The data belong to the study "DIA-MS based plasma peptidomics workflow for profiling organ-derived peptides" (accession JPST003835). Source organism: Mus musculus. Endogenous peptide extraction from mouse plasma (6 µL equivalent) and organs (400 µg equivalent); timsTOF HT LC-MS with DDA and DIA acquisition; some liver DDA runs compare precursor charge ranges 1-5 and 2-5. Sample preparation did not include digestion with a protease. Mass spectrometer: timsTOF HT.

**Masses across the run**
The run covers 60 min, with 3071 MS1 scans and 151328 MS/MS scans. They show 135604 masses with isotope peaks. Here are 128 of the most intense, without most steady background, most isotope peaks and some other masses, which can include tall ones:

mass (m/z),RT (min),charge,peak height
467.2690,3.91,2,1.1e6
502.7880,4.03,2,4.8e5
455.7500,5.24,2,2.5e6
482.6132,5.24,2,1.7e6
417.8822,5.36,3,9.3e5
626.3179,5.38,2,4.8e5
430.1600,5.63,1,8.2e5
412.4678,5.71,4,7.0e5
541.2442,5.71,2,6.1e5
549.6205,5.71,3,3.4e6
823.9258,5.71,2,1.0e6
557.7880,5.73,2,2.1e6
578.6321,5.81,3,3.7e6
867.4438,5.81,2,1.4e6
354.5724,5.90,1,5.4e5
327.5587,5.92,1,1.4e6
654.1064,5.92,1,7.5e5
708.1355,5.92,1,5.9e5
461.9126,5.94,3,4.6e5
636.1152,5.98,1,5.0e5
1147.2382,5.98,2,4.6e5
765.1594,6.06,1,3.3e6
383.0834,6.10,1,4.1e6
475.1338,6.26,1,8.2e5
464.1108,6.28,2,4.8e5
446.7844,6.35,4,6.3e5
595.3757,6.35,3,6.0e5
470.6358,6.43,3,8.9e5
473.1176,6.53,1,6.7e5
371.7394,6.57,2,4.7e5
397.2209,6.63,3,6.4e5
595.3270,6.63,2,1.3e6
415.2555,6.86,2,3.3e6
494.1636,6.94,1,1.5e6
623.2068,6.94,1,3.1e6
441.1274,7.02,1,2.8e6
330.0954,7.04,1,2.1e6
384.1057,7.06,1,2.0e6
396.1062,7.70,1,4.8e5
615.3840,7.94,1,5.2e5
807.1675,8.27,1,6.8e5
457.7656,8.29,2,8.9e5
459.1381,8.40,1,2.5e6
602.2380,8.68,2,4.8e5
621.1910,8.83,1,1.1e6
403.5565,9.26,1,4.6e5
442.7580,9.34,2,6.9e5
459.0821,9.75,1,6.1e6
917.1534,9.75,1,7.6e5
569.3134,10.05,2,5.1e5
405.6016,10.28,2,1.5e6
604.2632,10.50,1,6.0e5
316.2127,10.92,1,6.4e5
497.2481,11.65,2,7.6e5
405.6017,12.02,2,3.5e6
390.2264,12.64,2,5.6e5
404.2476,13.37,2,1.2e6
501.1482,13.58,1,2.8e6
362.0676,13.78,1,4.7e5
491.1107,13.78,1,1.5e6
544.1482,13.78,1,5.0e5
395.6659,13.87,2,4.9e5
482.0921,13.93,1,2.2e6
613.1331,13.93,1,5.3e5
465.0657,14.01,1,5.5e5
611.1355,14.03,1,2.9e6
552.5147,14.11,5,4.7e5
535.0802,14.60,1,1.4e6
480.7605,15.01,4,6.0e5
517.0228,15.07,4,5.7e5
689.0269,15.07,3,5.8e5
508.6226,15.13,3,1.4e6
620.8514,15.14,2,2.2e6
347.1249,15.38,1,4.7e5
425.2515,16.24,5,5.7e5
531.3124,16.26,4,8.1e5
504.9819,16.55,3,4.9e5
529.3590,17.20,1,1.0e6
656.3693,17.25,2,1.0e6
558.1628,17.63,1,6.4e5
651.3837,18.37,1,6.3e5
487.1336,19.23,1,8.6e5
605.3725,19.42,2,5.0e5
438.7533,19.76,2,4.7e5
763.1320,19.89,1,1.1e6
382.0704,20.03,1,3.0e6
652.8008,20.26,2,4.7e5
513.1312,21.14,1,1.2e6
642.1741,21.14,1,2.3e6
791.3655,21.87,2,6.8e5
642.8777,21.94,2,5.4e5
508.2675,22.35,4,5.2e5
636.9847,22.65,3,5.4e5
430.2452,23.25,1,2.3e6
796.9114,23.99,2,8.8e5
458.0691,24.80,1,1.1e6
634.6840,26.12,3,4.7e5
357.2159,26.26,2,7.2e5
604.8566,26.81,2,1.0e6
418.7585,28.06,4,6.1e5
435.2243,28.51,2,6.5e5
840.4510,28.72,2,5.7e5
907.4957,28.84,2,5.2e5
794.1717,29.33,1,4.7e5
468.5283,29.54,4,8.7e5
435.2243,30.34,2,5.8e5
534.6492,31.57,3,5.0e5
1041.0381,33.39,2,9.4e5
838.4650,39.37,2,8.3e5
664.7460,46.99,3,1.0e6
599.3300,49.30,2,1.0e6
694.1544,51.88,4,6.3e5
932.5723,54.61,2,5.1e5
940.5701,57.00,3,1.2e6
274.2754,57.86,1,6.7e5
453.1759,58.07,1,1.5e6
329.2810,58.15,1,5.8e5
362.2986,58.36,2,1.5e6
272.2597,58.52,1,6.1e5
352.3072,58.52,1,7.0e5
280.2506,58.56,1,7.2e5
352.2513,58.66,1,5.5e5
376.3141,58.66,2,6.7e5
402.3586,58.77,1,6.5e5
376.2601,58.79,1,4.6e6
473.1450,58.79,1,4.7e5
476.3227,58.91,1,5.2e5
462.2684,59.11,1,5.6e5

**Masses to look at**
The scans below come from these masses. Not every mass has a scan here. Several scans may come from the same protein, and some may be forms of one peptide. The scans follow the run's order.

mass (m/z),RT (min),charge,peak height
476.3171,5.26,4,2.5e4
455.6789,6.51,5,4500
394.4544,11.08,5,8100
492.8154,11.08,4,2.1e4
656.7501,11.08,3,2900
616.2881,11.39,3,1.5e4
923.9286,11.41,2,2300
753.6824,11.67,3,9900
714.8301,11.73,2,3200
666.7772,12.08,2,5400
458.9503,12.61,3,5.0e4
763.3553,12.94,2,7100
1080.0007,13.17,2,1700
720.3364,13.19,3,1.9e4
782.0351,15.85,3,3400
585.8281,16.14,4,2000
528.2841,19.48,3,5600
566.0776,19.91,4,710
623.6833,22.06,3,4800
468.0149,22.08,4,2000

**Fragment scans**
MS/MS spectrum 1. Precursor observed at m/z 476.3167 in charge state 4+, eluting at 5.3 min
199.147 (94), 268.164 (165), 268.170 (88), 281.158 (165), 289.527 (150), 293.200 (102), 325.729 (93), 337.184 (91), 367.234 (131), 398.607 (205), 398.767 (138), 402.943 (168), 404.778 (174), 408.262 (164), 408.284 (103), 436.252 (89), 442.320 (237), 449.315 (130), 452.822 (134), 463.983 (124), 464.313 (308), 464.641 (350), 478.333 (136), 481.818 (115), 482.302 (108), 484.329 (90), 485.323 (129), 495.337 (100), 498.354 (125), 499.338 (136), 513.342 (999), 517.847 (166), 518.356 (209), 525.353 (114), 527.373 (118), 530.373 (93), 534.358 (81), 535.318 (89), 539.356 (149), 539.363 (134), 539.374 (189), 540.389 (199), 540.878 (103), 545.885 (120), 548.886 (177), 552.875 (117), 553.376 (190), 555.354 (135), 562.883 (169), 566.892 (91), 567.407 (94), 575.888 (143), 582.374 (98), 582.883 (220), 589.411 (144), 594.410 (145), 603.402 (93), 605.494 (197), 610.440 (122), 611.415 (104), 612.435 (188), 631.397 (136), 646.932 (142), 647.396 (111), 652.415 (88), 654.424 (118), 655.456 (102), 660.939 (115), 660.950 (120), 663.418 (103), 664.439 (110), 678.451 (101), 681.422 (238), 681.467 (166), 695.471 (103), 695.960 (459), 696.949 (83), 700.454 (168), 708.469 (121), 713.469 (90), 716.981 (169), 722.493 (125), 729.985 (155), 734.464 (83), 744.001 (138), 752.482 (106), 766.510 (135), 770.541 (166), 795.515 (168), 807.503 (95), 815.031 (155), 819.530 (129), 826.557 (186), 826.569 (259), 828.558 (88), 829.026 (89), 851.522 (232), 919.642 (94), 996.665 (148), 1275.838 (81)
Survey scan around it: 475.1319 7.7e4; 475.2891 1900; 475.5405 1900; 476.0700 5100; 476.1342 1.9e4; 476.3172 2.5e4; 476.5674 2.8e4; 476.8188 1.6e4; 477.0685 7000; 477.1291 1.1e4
Putative peptide: PKGKKAKGKKVAPAPAVVK
Estimated probability: 99%
Other possibilities: none found
From: Large ribosomal subunit protein eL8 (Rpl7a, P12970)
Peaks accounted for:
mz,ion
513.342,y5
681.422,y7
851.522,y9
582.883,y12²⁺
646.932,y13²⁺
539.363,b5
795.515,b8
575.888,b11²⁺
611.415,b12²⁺
829.026,b17²⁺
1275.838,y13-NH3
517.847,b10-NH3²⁺
566.892,b11-H2O²⁺

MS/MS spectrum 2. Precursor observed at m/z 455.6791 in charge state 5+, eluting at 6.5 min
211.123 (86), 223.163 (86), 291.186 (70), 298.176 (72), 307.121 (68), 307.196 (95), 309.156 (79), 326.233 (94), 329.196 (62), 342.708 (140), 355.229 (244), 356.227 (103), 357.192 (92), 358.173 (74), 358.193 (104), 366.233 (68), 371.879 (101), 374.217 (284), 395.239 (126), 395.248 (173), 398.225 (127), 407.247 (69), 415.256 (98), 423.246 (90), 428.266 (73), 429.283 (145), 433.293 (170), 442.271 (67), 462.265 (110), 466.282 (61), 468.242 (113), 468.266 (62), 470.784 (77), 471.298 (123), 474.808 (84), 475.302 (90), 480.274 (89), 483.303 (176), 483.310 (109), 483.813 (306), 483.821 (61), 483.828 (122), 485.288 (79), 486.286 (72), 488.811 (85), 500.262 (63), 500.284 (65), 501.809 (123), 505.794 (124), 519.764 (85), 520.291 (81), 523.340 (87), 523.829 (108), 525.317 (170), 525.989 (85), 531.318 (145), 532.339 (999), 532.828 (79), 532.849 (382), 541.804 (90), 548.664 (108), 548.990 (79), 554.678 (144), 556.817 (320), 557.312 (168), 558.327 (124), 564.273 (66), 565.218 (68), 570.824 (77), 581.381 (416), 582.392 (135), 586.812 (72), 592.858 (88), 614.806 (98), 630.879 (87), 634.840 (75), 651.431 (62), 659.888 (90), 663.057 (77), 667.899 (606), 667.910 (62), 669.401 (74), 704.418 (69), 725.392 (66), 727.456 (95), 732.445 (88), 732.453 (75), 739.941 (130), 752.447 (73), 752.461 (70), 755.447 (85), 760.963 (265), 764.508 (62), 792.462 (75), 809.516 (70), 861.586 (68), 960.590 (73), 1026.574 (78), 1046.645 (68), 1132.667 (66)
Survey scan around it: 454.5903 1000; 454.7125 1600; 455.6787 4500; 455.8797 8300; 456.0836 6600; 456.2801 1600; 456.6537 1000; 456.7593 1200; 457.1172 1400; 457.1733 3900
Putative peptide: RAEKKAAGKGDVPTKRPPVLR
Estimated probability: 99%
Other possibilities: none found
From: Large ribosomal subunit protein eL8 (Rpl7a, P12970)
Peaks accounted for:
mz,ion
581.381,y5
433.293,y7²⁺
483.813,y8²⁺
532.339,y9²⁺
355.229,y9³⁺
667.899,y12²⁺
357.192,b3
485.288,b4
307.196,b5²⁺
342.708,b6²⁺
755.447,b7
470.784,b9²⁺
556.817,b11²⁺
663.057,b19³⁺
474.808,y8-H2O²⁺
475.302,y8-NH3²⁺
1046.645,y9-NH3
523.340,y9-H2O²⁺
523.829,y9-NH3²⁺
630.879,y11-NH3²⁺
211.123,b2-NH3
468.266,b4-NH3
398.225,b8-NH3²⁺
329.196,a3
727.456,a7
298.176,VPT internal
358.173,GKGD internal
483.303,PTKR internal

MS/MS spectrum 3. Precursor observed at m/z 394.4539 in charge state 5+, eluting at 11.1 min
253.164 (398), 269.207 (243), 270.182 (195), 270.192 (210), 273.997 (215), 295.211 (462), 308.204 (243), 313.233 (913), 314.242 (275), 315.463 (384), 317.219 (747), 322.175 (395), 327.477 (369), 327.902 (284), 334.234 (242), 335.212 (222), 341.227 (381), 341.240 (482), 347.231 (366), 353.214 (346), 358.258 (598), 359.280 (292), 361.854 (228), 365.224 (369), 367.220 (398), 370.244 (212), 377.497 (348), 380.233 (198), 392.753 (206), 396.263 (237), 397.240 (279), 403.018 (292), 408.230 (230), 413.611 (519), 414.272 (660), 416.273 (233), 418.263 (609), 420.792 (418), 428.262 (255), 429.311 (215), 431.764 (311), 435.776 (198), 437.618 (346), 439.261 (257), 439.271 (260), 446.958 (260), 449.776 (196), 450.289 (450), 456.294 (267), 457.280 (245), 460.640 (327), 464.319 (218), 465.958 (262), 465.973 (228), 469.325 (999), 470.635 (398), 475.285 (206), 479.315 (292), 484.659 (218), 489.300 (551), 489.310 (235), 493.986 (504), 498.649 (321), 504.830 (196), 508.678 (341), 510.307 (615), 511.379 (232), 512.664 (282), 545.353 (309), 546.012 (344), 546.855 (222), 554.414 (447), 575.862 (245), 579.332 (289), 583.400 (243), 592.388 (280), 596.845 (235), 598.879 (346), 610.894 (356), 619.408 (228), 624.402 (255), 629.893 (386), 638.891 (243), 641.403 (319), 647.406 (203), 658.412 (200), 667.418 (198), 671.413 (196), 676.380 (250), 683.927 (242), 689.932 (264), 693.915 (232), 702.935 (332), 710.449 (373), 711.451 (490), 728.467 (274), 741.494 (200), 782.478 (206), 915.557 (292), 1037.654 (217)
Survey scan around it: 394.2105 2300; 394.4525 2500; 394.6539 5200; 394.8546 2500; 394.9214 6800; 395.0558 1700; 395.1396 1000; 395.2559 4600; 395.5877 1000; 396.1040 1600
Putative peptide: RIAKLEKAKAKELATKLG
Estimated probability: 99%
Other possibilities: none found
From: Large ribosomal subunit protein eL8 (Rpl7a, P12970)
Peaks accounted for:
mz,ion
317.219,y3
418.263,y4
489.300,y5
693.915,y13²⁺
270.192,b2
341.227,b3
469.325,b4
711.451,b6
619.408,b11²⁺
683.927,b12²⁺
456.294,b12³⁺
493.986,b13³⁺
457.280,y9-NH3²⁺
253.164,b2-NH3
347.231,b6-H2O²⁺
546.855,b10-NH3²⁺
610.894,b11-NH3²⁺
313.233,a3
414.272,LATK internal

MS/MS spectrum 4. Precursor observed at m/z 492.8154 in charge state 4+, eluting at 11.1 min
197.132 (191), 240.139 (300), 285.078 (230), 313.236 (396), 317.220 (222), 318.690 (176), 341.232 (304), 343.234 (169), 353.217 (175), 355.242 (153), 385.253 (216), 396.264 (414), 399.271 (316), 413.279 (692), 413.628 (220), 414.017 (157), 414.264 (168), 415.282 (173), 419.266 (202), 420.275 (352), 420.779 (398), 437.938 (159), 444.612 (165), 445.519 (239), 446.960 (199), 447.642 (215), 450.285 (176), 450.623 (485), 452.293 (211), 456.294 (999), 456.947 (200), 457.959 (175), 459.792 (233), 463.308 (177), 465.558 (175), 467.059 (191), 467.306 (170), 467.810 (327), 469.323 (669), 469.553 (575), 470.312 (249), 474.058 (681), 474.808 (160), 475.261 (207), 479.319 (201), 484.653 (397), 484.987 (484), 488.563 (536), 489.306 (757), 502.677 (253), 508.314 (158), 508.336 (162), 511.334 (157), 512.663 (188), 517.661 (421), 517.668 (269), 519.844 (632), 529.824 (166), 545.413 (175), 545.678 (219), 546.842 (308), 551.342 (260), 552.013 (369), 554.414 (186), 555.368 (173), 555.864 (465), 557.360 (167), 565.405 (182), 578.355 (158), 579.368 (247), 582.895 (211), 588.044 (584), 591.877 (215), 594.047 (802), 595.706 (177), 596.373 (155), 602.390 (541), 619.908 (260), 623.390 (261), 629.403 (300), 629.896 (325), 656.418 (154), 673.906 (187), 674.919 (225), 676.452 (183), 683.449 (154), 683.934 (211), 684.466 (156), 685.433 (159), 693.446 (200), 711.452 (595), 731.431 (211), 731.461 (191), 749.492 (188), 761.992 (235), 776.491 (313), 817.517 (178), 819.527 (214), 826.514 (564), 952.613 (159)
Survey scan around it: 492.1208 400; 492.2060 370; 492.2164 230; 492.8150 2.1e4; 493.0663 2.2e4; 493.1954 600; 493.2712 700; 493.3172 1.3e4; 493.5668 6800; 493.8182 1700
The same neutral mass as scan 3, in a different charge state and at about the same time. Recurring here: scan 3's b3, b4, b6, b12²⁺, b12³⁺, y3 and y5.
Putative peptide: RIAKLEKAKAKELATKLG
Estimated probability: 99%
Other possibilities: none found
From: Large ribosomal subunit protein eL8 (Rpl7a, P12970)
Peaks accounted for:
mz,ion
317.220,y3
489.306,y5
602.390,y6
731.431,y7
529.824,y10²⁺
629.403,y12²⁺
341.232,b3
469.323,b4
711.452,b6
420.275,b7²⁺
519.844,b9²⁺
555.368,b10²⁺
413.279,b11³⁺
683.934,b12²⁺
456.294,b12³⁺
517.661,b14³⁺
826.514,b15²⁺
551.342,b15³⁺
594.047,b16³⁺
452.293,b4-NH3
693.446,b6-H2O
511.334,b9-NH3²⁺
546.842,b10-NH3²⁺
674.919,b12-H2O²⁺
731.461,b13-H2O²⁺
817.517,b15-H2O²⁺
313.236,a3
488.563,prec-NH3⁴⁺
343.234,TKL internal
399.271,KAKA internal

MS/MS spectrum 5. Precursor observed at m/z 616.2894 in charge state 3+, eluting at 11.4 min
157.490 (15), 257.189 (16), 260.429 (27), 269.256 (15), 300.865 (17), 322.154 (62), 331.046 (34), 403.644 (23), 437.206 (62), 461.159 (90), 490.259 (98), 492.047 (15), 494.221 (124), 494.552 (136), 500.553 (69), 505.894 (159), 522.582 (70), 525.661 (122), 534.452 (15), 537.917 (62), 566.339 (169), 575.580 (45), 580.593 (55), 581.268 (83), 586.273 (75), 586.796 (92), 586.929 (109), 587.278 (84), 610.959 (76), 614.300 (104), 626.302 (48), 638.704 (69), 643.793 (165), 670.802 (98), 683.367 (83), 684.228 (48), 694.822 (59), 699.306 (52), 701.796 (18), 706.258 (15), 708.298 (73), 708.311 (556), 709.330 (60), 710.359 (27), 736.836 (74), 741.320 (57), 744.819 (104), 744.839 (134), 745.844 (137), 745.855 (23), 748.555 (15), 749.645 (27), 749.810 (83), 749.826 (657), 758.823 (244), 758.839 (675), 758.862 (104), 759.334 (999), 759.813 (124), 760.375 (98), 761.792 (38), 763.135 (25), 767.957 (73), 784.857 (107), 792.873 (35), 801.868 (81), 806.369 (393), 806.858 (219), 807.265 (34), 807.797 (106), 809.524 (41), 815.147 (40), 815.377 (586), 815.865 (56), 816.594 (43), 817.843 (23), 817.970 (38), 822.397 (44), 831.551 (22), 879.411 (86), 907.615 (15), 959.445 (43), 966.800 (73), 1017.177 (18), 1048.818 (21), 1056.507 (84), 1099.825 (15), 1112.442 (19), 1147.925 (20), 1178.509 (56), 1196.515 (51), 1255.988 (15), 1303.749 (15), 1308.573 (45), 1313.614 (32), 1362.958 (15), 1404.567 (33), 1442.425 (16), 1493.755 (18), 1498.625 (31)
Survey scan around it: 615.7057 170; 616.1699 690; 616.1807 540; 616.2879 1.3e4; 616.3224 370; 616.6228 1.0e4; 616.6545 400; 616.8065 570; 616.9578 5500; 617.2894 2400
Putative peptide: PHSPPKGPEEDDETIQA
Estimated probability: 99%
Other possibilities: none found
From: Evolutionarily conserved signaling intermediate in Toll pathway, mitochondrial (Ecsit, Q9QZH6)
Peaks accounted for:
mz,ion
806.858,y15²⁺
322.154,b3
1056.507,b10
586.273,b11²⁺
643.793,b12²⁺
708.311,b13²⁺
758.839,b14²⁺
815.377,b15²⁺
879.411,b16²⁺
683.367,b7-H2O
699.306,b13-H2O²⁺
1498.625,b14-H2O
749.826,b14-H2O²⁺
806.369,b15-H2O²⁺
759.334,b14²⁺ 13C

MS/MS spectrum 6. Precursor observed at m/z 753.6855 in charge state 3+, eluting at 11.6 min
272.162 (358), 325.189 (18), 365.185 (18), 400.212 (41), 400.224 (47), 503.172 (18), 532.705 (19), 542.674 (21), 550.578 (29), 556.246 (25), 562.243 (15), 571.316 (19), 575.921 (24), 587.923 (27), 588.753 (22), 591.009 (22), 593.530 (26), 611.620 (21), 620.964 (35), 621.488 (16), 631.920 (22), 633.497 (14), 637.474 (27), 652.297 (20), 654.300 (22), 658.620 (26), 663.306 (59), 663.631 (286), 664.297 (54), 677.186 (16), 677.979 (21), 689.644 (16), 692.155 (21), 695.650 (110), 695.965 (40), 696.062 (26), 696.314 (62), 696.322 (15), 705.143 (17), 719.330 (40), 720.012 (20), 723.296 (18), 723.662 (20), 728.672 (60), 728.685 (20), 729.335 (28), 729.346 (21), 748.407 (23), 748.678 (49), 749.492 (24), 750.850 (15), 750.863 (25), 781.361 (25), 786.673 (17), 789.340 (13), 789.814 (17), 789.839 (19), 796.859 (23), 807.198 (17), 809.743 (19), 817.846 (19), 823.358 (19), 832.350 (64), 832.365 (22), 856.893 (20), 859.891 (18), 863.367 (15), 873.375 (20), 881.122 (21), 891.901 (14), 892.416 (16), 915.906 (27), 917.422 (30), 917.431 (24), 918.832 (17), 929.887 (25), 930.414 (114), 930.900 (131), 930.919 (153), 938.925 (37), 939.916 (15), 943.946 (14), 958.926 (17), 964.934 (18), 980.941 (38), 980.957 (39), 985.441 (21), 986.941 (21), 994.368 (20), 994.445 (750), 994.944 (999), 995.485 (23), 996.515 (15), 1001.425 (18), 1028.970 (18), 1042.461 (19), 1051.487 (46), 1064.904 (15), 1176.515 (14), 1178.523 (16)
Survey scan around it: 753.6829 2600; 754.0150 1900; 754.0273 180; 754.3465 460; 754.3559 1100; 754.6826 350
Putative peptide: ASGASDTPHHQSPSSESPVQPVG
Estimated probability: 60%
Other possibilities: none found
From: Guanidino acid hydrolase, mitochondrial (Agmat, A2AS89), if the peptide is right
Peaks accounted for:
mz,ion
272.162,y3
400.224,y4
986.941,y19²⁺
1176.515,b12
588.753,b12²⁺
832.350,b17²⁺
930.414,b19²⁺
994.445,b20²⁺
1042.461,y21-NH3²⁺
823.358,b17-H2O²⁺
985.441,b20-H2O²⁺
325.189,PVQ internal
930.919,b19²⁺ 13C
994.944,b20²⁺ 13C

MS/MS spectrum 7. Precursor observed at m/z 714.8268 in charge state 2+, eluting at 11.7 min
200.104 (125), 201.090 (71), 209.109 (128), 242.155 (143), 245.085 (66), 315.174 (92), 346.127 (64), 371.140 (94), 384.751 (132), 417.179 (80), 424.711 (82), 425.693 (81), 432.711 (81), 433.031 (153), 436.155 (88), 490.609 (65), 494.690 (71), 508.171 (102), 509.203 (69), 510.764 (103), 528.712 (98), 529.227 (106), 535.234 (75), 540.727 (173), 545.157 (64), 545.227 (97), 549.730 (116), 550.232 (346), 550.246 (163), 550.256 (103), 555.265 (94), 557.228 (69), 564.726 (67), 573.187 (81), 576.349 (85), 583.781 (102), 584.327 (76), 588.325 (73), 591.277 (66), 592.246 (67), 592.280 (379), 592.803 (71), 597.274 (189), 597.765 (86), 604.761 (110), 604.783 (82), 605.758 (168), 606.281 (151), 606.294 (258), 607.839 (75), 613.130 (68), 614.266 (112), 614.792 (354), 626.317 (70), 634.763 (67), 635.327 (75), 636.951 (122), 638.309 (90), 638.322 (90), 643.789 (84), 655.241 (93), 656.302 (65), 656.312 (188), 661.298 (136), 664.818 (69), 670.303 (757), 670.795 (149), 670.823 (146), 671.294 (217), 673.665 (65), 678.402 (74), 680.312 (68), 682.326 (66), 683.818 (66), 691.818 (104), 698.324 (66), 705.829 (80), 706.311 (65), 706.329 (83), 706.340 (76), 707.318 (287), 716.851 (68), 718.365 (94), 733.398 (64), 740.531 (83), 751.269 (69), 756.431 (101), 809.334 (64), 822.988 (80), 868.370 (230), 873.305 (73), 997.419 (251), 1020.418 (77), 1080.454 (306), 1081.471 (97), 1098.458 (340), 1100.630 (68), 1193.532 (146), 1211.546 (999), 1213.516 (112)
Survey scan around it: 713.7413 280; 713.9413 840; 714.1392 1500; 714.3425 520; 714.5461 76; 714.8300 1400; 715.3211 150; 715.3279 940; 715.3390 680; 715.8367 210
Against scan 5, the neutral mass is about 418.21 Da lighter. Shifted by that mass, divided by the ion's charge: scan 5's b10 to 638.309 (b6 here), b14²⁺ to 549.730 (b10²⁺ here), b15²⁺ to 606.281 (b11²⁺ here), b16²⁺ to 670.303 (b12²⁺ here).
Putative peptide: PKGPEEDDETIQA
Estimated probability: 99%
Other possibilities: none found
From: Evolutionarily conserved signaling intermediate in Toll pathway, mitochondrial (Ecsit, Q9QZH6)
Peaks accounted for:
mz,ion
638.309,b6
868.370,b8
997.419,b9
1098.458,b10
549.730,b10²⁺
1211.546,b11
606.281,b11²⁺
670.303,b12²⁺
200.104,y2-H2O
201.090,y2-NH3
1080.454,b10-H2O
540.727,b10-H2O²⁺
1193.532,b11-H2O
597.274,b11-H2O²⁺
597.765,b11-NH3²⁺
661.298,b12-H2O²⁺
705.829,prec-H2O²⁺
706.311,prec-NH3²⁺
346.127,DET internal
706.329,prec-H2O²⁺ 13C

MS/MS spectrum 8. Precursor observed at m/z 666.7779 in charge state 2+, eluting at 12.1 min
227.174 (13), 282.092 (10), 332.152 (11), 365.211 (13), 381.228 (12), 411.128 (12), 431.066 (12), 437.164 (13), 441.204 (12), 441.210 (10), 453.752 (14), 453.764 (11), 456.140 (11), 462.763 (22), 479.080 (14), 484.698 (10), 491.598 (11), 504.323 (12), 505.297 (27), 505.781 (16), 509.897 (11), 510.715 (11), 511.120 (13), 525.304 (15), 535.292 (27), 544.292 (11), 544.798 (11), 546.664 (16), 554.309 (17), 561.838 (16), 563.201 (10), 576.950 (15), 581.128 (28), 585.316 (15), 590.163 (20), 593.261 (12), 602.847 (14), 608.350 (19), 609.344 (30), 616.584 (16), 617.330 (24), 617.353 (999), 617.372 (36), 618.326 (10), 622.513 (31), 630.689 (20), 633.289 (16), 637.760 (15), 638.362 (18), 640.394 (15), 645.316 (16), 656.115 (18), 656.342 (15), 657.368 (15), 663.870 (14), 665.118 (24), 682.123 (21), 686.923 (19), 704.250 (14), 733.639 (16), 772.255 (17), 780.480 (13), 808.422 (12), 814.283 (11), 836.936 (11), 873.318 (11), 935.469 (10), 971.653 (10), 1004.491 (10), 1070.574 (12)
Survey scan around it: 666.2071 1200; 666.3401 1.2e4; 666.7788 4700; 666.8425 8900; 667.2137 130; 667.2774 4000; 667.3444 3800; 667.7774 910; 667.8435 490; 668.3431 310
Putative peptide: GPEEDDETIQAE
Estimated probability: 60%
Other possibilities: none found
From: Evolutionarily conserved signaling intermediate in Toll pathway, mitochondrial (Ecsit, Q9QZH6), if the peptide is right
Peaks accounted for:
mz,ion
772.255,b7
873.318,b8

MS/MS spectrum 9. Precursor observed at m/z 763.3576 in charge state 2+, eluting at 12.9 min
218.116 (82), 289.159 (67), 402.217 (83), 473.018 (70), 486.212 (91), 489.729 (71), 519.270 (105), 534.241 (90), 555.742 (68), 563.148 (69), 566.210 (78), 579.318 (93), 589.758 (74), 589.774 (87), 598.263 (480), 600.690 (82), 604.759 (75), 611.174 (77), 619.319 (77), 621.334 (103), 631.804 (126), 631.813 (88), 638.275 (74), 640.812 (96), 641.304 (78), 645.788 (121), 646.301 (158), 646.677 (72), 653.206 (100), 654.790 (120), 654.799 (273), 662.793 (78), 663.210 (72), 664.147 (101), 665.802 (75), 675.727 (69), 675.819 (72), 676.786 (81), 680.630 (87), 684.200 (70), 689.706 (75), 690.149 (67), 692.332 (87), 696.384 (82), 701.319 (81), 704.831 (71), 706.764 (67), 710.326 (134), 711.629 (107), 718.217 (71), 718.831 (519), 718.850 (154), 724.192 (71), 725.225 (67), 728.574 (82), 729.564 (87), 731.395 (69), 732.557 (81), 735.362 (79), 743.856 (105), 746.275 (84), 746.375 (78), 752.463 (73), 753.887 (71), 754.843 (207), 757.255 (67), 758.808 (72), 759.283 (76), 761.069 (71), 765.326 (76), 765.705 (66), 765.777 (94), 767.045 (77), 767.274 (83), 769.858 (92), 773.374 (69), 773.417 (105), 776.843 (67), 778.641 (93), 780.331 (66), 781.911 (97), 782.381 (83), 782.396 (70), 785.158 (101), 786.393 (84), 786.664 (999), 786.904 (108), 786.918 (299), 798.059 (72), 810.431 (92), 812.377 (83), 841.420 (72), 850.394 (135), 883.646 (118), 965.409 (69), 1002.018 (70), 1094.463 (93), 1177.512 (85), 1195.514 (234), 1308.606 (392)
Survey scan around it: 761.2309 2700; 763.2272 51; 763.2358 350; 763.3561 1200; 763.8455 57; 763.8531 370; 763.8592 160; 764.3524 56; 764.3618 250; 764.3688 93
Relative to scan 7, this peptide measures about 97.06 Da heavier. Shifted by that mass, divided by the ion's charge: that scan's b6 to 735.362 (b7 here), b9 to 1094.463 (b10 here), b10 to 1195.514 (b11 here), b10²⁺ to 598.263 (b11²⁺ here), b11 to 1308.606 (b12 here).
Putative peptide: PPKGPEEDDETIQA
Estimated probability: 99%
Other possibilities: none found
From: Evolutionarily conserved signaling intermediate in Toll pathway, mitochondrial (Ecsit, Q9QZH6)
Peaks accounted for:
mz,ion
218.116,y2
735.362,b7
850.394,b8
965.409,b9
1094.463,b10
1195.514,b11
598.263,b11²⁺
1308.606,b12
654.799,b12²⁺
718.831,b13²⁺
1177.512,b11-H2O
645.788,b12-H2O²⁺
710.326,b13-NH3²⁺
754.843,prec-NH3²⁺

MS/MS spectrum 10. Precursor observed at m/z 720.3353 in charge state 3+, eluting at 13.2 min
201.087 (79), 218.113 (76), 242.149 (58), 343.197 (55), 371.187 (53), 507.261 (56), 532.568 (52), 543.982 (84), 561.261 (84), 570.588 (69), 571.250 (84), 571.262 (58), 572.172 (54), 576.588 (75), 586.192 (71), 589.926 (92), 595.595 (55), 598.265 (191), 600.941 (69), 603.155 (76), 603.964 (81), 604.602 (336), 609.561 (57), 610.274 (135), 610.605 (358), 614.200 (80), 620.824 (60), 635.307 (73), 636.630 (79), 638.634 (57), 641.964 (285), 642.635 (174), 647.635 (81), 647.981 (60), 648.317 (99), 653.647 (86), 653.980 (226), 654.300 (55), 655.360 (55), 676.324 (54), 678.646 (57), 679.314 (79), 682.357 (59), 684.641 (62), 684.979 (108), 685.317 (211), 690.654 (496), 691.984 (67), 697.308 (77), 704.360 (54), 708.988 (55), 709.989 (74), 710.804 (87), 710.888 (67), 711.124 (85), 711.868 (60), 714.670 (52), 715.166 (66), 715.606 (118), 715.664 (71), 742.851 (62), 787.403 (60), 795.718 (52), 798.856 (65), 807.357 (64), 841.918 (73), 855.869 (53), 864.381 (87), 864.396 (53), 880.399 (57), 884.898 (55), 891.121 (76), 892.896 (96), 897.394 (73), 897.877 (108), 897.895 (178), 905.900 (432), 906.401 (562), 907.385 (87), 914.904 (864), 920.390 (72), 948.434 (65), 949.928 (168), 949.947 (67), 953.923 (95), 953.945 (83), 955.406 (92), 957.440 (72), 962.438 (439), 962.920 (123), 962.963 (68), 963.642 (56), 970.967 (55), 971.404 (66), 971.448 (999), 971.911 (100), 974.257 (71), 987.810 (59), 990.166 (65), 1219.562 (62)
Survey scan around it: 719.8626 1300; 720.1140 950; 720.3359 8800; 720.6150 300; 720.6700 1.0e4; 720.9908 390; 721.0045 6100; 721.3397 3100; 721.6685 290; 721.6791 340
Relative to scan 5, the neutral mass is about 312.14 Da heavier. Moved by the same mass, divided by the ion's charge: that scan's b13²⁺ to 864.381 (b16²⁺ here), b14²⁺ to 914.904 (b17²⁺ here), b15²⁺ to 971.448 (b18²⁺ here).
Putative peptide: QSPPHSPPKGPEEDDETIQA
Estimated probability: 90%
Other possibilities: none found
From: Evolutionarily conserved signaling intermediate in Toll pathway, mitochondrial (Ecsit, Q9QZH6)
Peaks accounted for:
mz,ion
218.113,y2
676.324,y6
920.390,y8
507.261,b10²⁺
864.381,b16²⁺
914.904,b17²⁺
971.448,b18²⁺
201.087,y2-NH3
855.869,b16-NH3²⁺
905.900,b17-H2O²⁺
906.401,b17-NH3²⁺
962.438,b18-H2O²⁺
962.920,b18-NH3²⁺
714.670,prec-NH3³⁺
343.197,TIQ internal

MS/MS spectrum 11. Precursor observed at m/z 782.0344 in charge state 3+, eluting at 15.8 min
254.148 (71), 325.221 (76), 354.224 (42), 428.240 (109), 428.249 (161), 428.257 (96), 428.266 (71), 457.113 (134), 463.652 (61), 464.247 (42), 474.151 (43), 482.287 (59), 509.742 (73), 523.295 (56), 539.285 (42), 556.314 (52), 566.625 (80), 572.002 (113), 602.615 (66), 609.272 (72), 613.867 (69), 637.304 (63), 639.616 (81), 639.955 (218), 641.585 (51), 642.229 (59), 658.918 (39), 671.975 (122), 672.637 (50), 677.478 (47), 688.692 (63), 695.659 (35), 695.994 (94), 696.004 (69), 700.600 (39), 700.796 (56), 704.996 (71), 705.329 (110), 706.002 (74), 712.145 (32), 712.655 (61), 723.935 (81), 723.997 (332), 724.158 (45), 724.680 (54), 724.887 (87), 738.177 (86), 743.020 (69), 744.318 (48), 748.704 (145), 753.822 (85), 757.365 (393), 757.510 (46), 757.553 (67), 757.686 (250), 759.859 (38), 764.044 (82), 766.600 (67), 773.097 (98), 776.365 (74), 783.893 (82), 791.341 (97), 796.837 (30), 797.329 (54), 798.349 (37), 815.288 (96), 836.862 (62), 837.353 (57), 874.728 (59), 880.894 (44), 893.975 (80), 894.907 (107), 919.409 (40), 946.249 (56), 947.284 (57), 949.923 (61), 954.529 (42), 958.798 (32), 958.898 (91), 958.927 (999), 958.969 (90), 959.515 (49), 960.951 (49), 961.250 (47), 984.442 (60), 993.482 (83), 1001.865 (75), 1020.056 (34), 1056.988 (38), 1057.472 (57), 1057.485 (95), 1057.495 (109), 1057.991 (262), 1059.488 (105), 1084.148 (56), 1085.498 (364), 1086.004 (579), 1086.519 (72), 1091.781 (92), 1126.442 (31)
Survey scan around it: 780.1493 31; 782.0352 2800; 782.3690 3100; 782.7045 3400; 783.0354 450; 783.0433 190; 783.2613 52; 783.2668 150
Putative peptide: SGASDTPHHQSPSSESPVQPVGVG
Estimated probability: 60%
Other possibilities: none found
From: Guanidino acid hydrolase, mitochondrial (Agmat, A2AS89), if the peptide is right
Peaks accounted for:
mz,ion
428.249,y5
556.314,y6
796.837,b16²⁺
958.927,b19²⁺
1056.988,b21²⁺
1085.498,b22²⁺
539.285,y6-NH3
744.318,b15-H2O²⁺
949.923,b19-H2O²⁺
776.365,prec-NH3³⁺
1086.004,b22²⁺ 13C

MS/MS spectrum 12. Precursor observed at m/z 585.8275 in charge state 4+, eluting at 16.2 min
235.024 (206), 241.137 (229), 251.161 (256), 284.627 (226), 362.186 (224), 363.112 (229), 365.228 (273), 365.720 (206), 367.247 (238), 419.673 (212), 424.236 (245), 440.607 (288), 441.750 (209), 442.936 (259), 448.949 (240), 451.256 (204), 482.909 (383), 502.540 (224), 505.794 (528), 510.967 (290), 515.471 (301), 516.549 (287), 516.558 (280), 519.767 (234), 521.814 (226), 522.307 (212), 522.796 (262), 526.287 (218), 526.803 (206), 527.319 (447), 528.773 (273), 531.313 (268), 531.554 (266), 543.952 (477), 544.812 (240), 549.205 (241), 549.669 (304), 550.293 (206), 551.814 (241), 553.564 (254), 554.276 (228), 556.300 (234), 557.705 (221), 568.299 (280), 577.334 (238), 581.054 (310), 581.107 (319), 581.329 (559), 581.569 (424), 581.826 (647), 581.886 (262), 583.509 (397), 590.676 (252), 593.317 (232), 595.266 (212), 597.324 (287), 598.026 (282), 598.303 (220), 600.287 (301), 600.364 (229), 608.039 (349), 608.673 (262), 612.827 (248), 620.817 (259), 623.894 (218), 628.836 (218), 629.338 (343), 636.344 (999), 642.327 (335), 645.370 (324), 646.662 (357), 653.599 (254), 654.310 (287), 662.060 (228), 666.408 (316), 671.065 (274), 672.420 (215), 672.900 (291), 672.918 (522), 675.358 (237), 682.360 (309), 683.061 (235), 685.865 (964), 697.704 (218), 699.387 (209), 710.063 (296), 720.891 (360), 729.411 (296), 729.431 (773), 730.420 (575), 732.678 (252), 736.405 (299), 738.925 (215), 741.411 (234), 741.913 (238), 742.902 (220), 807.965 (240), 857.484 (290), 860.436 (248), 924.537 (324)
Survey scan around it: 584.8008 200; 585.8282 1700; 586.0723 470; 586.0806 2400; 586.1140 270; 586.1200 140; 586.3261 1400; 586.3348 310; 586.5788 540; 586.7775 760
Putative peptide: EKRPKNFGIGQDIQPKRDLT
Estimated probability: 90%
Other possibilities: none found
From: Large ribosomal subunit protein eL8 (Rpl7a, P12970)
Peaks accounted for:
mz,ion
729.431,y6
857.484,y7
424.236,y11³⁺
720.891,y13²⁺
553.564,y19⁴⁺
685.865,b12²⁺
736.405,b6-NH3
441.750,b7-H2O²⁺
526.803,b9-H2O²⁺
581.329,prec-H2O⁴⁺
581.569,prec-NH3⁴⁺

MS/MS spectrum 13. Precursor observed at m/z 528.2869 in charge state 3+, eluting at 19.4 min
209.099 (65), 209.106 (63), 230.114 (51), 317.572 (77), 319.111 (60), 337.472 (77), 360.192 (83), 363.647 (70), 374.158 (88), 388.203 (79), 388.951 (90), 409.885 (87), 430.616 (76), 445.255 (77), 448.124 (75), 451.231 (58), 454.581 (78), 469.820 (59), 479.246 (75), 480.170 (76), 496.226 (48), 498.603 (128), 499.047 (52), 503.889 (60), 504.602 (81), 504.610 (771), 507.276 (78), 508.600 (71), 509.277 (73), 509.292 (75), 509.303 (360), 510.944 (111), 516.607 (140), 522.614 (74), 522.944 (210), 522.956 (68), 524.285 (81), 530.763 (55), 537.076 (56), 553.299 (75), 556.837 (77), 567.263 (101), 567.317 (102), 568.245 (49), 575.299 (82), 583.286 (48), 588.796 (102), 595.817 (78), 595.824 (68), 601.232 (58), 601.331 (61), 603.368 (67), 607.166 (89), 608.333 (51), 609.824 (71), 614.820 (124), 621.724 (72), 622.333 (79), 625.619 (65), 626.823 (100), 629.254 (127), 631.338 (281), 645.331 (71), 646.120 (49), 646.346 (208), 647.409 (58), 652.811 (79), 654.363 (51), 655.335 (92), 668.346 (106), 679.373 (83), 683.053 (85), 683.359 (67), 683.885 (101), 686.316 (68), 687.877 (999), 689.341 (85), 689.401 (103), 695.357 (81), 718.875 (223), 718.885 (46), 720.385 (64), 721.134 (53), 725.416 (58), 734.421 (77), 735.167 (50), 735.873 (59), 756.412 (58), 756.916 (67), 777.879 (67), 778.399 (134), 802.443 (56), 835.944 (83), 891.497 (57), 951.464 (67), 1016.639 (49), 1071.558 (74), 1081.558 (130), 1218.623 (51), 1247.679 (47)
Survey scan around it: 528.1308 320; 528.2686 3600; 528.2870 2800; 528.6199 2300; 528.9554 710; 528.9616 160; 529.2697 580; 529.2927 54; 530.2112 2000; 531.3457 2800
Putative peptide: AHLEDKYRYLFK
Estimated probability: 99%
Other possibilities: none found
From: Dystrophin (Dmd, P11531)
Peaks accounted for:
mz,ion
445.255,y6²⁺
509.292,y7²⁺
631.338,y9²⁺
687.877,y10²⁺
756.412,y11²⁺
504.610,y11³⁺
209.106,b2
451.231,b4
588.796,b9²⁺
645.331,b10²⁺
718.875,b11²⁺
553.299,y4-NH3
622.333,y9-H2O²⁺
679.373,y10-NH3²⁺
522.614,prec-NH3³⁺
756.916,y11²⁺ 13C

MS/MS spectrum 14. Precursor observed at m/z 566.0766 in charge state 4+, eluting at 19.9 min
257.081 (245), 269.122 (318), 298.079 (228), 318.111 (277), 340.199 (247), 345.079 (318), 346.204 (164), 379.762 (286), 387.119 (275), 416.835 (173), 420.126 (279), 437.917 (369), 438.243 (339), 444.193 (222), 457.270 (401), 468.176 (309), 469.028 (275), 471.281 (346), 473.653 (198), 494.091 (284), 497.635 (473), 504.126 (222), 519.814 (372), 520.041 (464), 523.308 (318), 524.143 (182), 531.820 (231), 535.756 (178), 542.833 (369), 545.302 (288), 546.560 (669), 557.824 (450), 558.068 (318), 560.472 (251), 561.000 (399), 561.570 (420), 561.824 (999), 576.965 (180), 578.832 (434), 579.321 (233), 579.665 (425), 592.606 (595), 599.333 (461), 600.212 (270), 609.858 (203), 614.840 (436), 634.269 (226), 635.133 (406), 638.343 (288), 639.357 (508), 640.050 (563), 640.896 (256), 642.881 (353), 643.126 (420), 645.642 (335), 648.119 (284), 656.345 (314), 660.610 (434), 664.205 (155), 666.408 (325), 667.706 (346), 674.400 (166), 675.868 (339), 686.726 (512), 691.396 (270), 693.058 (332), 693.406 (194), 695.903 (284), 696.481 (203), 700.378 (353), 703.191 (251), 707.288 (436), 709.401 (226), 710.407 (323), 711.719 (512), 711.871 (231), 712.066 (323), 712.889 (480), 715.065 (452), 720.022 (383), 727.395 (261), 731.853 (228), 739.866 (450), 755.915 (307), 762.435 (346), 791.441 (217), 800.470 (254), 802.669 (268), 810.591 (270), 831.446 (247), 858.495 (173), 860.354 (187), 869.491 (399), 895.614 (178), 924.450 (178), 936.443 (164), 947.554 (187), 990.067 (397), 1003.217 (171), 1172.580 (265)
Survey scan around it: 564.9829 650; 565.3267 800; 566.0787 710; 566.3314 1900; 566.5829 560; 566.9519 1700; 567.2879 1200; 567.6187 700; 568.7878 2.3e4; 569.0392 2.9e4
Putative peptide: KGPNKHTLTQIKDAIRDGLR
Estimated probability: 90%
Other possibilities: none found
From: T-complex protein 1 subunit zeta (Cct6a, P80317)
Peaks accounted for:
mz,ion
800.470,y7
578.832,y10²⁺
642.881,y11²⁺
693.406,y12²⁺
579.665,y15³⁺
990.067,y17²⁺
609.858,b11²⁺
599.333,y5-NH3
858.495,b8-H2O
561.570,prec-H2O⁴⁺
561.824,prec-NH3⁴⁺

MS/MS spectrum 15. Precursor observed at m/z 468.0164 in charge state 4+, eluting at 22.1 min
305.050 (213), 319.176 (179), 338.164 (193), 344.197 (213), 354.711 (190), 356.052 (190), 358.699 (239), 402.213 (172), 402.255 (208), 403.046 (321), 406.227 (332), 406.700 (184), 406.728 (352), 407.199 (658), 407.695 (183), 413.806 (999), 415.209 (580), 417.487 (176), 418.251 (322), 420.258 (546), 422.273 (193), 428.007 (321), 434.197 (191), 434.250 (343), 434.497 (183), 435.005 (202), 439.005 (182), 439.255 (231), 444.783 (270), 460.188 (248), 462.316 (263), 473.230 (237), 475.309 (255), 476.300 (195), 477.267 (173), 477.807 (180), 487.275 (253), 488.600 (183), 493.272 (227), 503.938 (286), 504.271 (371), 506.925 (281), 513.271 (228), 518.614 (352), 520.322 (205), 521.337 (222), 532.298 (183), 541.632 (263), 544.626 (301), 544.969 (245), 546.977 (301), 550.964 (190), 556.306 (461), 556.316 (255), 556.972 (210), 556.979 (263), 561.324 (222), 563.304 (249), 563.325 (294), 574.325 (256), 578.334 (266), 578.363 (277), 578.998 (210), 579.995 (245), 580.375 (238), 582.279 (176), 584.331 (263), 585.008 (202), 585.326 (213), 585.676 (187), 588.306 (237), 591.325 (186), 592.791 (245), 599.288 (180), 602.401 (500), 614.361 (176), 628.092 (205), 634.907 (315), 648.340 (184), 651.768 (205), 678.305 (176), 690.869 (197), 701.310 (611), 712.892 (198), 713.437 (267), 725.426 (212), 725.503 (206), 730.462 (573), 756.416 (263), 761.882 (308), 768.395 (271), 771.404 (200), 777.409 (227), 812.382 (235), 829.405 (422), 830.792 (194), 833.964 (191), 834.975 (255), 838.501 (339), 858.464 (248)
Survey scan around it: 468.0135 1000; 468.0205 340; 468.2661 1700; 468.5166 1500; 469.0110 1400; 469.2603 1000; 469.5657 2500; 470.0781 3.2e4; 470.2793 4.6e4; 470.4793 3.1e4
Putative peptide: KNKDVEDPEKIKELIA
Estimated probability: 90%
Other possibilities: none found
From: Electron transfer flavoprotein regulatory factor 1 (Etfrf1, Q91V16)
Peaks accounted for:
mz,ion
578.334,y10²⁺
585.326,b5
829.405,b7
415.209,b7²⁺
712.892,b12²⁺
777.409,b13²⁺
518.614,b13³⁺
833.964,b14²⁺
556.306,b14³⁺
812.382,b7-NH3
406.700,b7-NH3²⁺
768.395,b13-H2O²⁺

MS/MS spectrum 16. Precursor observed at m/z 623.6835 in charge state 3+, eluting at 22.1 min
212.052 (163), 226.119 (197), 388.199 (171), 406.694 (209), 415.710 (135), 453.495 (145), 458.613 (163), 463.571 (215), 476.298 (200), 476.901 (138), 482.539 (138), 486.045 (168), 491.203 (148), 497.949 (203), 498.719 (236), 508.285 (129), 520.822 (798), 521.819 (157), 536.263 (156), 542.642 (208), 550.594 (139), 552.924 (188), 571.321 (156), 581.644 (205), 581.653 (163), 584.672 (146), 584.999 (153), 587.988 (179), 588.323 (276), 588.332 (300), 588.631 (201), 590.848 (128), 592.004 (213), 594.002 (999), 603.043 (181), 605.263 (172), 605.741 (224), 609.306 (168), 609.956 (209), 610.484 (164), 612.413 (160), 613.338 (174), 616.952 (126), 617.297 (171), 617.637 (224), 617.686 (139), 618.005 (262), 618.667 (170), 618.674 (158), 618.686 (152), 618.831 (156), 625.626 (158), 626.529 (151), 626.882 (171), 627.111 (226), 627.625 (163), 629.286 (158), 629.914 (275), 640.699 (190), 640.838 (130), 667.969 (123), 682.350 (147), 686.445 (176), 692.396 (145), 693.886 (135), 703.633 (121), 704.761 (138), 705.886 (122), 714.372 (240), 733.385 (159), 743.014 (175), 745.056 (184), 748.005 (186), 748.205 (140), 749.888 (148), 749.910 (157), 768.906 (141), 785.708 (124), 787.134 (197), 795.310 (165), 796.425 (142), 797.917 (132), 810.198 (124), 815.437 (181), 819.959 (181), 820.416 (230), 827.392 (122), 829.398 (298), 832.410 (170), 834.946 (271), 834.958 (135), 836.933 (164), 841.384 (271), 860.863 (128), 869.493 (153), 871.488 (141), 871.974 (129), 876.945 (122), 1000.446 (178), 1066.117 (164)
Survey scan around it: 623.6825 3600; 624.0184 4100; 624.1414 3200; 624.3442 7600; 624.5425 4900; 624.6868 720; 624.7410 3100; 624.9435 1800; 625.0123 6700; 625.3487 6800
Putative peptide: KNKDVEDPEKIKELIA
Estimated probability: 90%
Other possibilities: none found
From: Electron transfer flavoprotein regulatory factor 1 (Etfrf1, Q91V16)
Peaks accounted for:
mz,ion
686.445,y6
520.822,y9²⁺
692.396,y12²⁺
749.910,y13²⁺
714.372,b6
829.398,b7
226.119,b2-NH3
406.694,b7-NH3²⁺
768.906,b13-NH3²⁺
617.686,prec-H2O³⁺
618.005,prec-NH3³⁺

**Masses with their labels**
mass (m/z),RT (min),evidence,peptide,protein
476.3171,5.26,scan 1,PKGKKAKGKKVAPAPAVVK,Rpl7a
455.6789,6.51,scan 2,RAEKKAAGKGDVPTKRPPVLR,Rpl7a
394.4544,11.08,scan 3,RIAKLEKAKAKELATKLG,Rpl7a
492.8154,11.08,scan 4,RIAKLEKAKAKELATKLG,Rpl7a
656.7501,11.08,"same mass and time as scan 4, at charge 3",RIAKLEKAKAKELATKLG,Rpl7a
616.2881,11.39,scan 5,PHSPPKGPEEDDETIQA,Ecsit
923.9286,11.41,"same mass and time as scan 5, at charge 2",PHSPPKGPEEDDETIQA,Ecsit
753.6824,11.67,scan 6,ASGASDTPHHQSPSSESPVQPVG (uncertain),"Agmat, if the peptide is right"
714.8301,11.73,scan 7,PKGPEEDDETIQA,Ecsit
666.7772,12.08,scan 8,GPEEDDETIQAE (uncertain),"Ecsit, if the peptide is right"
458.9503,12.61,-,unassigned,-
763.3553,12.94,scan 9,PPKGPEEDDETIQA,Ecsit
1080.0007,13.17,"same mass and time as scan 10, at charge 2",QSPPHSPPKGPEEDDETIQA,Ecsit
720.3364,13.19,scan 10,QSPPHSPPKGPEEDDETIQA,Ecsit
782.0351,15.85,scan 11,SGASDTPHHQSPSSESPVQPVGVG (uncertain),"Agmat, if the peptide is right"
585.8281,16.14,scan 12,EKRPKNFGIGQDIQPKRDLT,Rpl7a
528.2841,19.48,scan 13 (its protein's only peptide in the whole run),AHLEDKYRYLFK,Dmd (rests on one peptide)
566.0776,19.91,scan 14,KGPNKHTLTQIKDAIRDGLR,Cct6a
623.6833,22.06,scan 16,KNKDVEDPEKIKELIA,Etfrf1
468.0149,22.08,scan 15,KNKDVEDPEKIKELIA,Etfrf1

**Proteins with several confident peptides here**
- Scans 1, 2, 3, 4 and 12: 4 peptides of Large ribosomal subunit protein eL8 (Rpl7a, P12970). These scans cover residues 2-20, 33-52, 117-137 and 249-266 of its 266 residues.
- Scans 5, 7, 9 and 10: 4 peptides of Evolutionarily conserved signaling intermediate in Toll pathway, mitochondrial (Ecsit, Q9QZH6). These scans cover residues 409-428 of its 435 residues. Scan 8 may belong here too.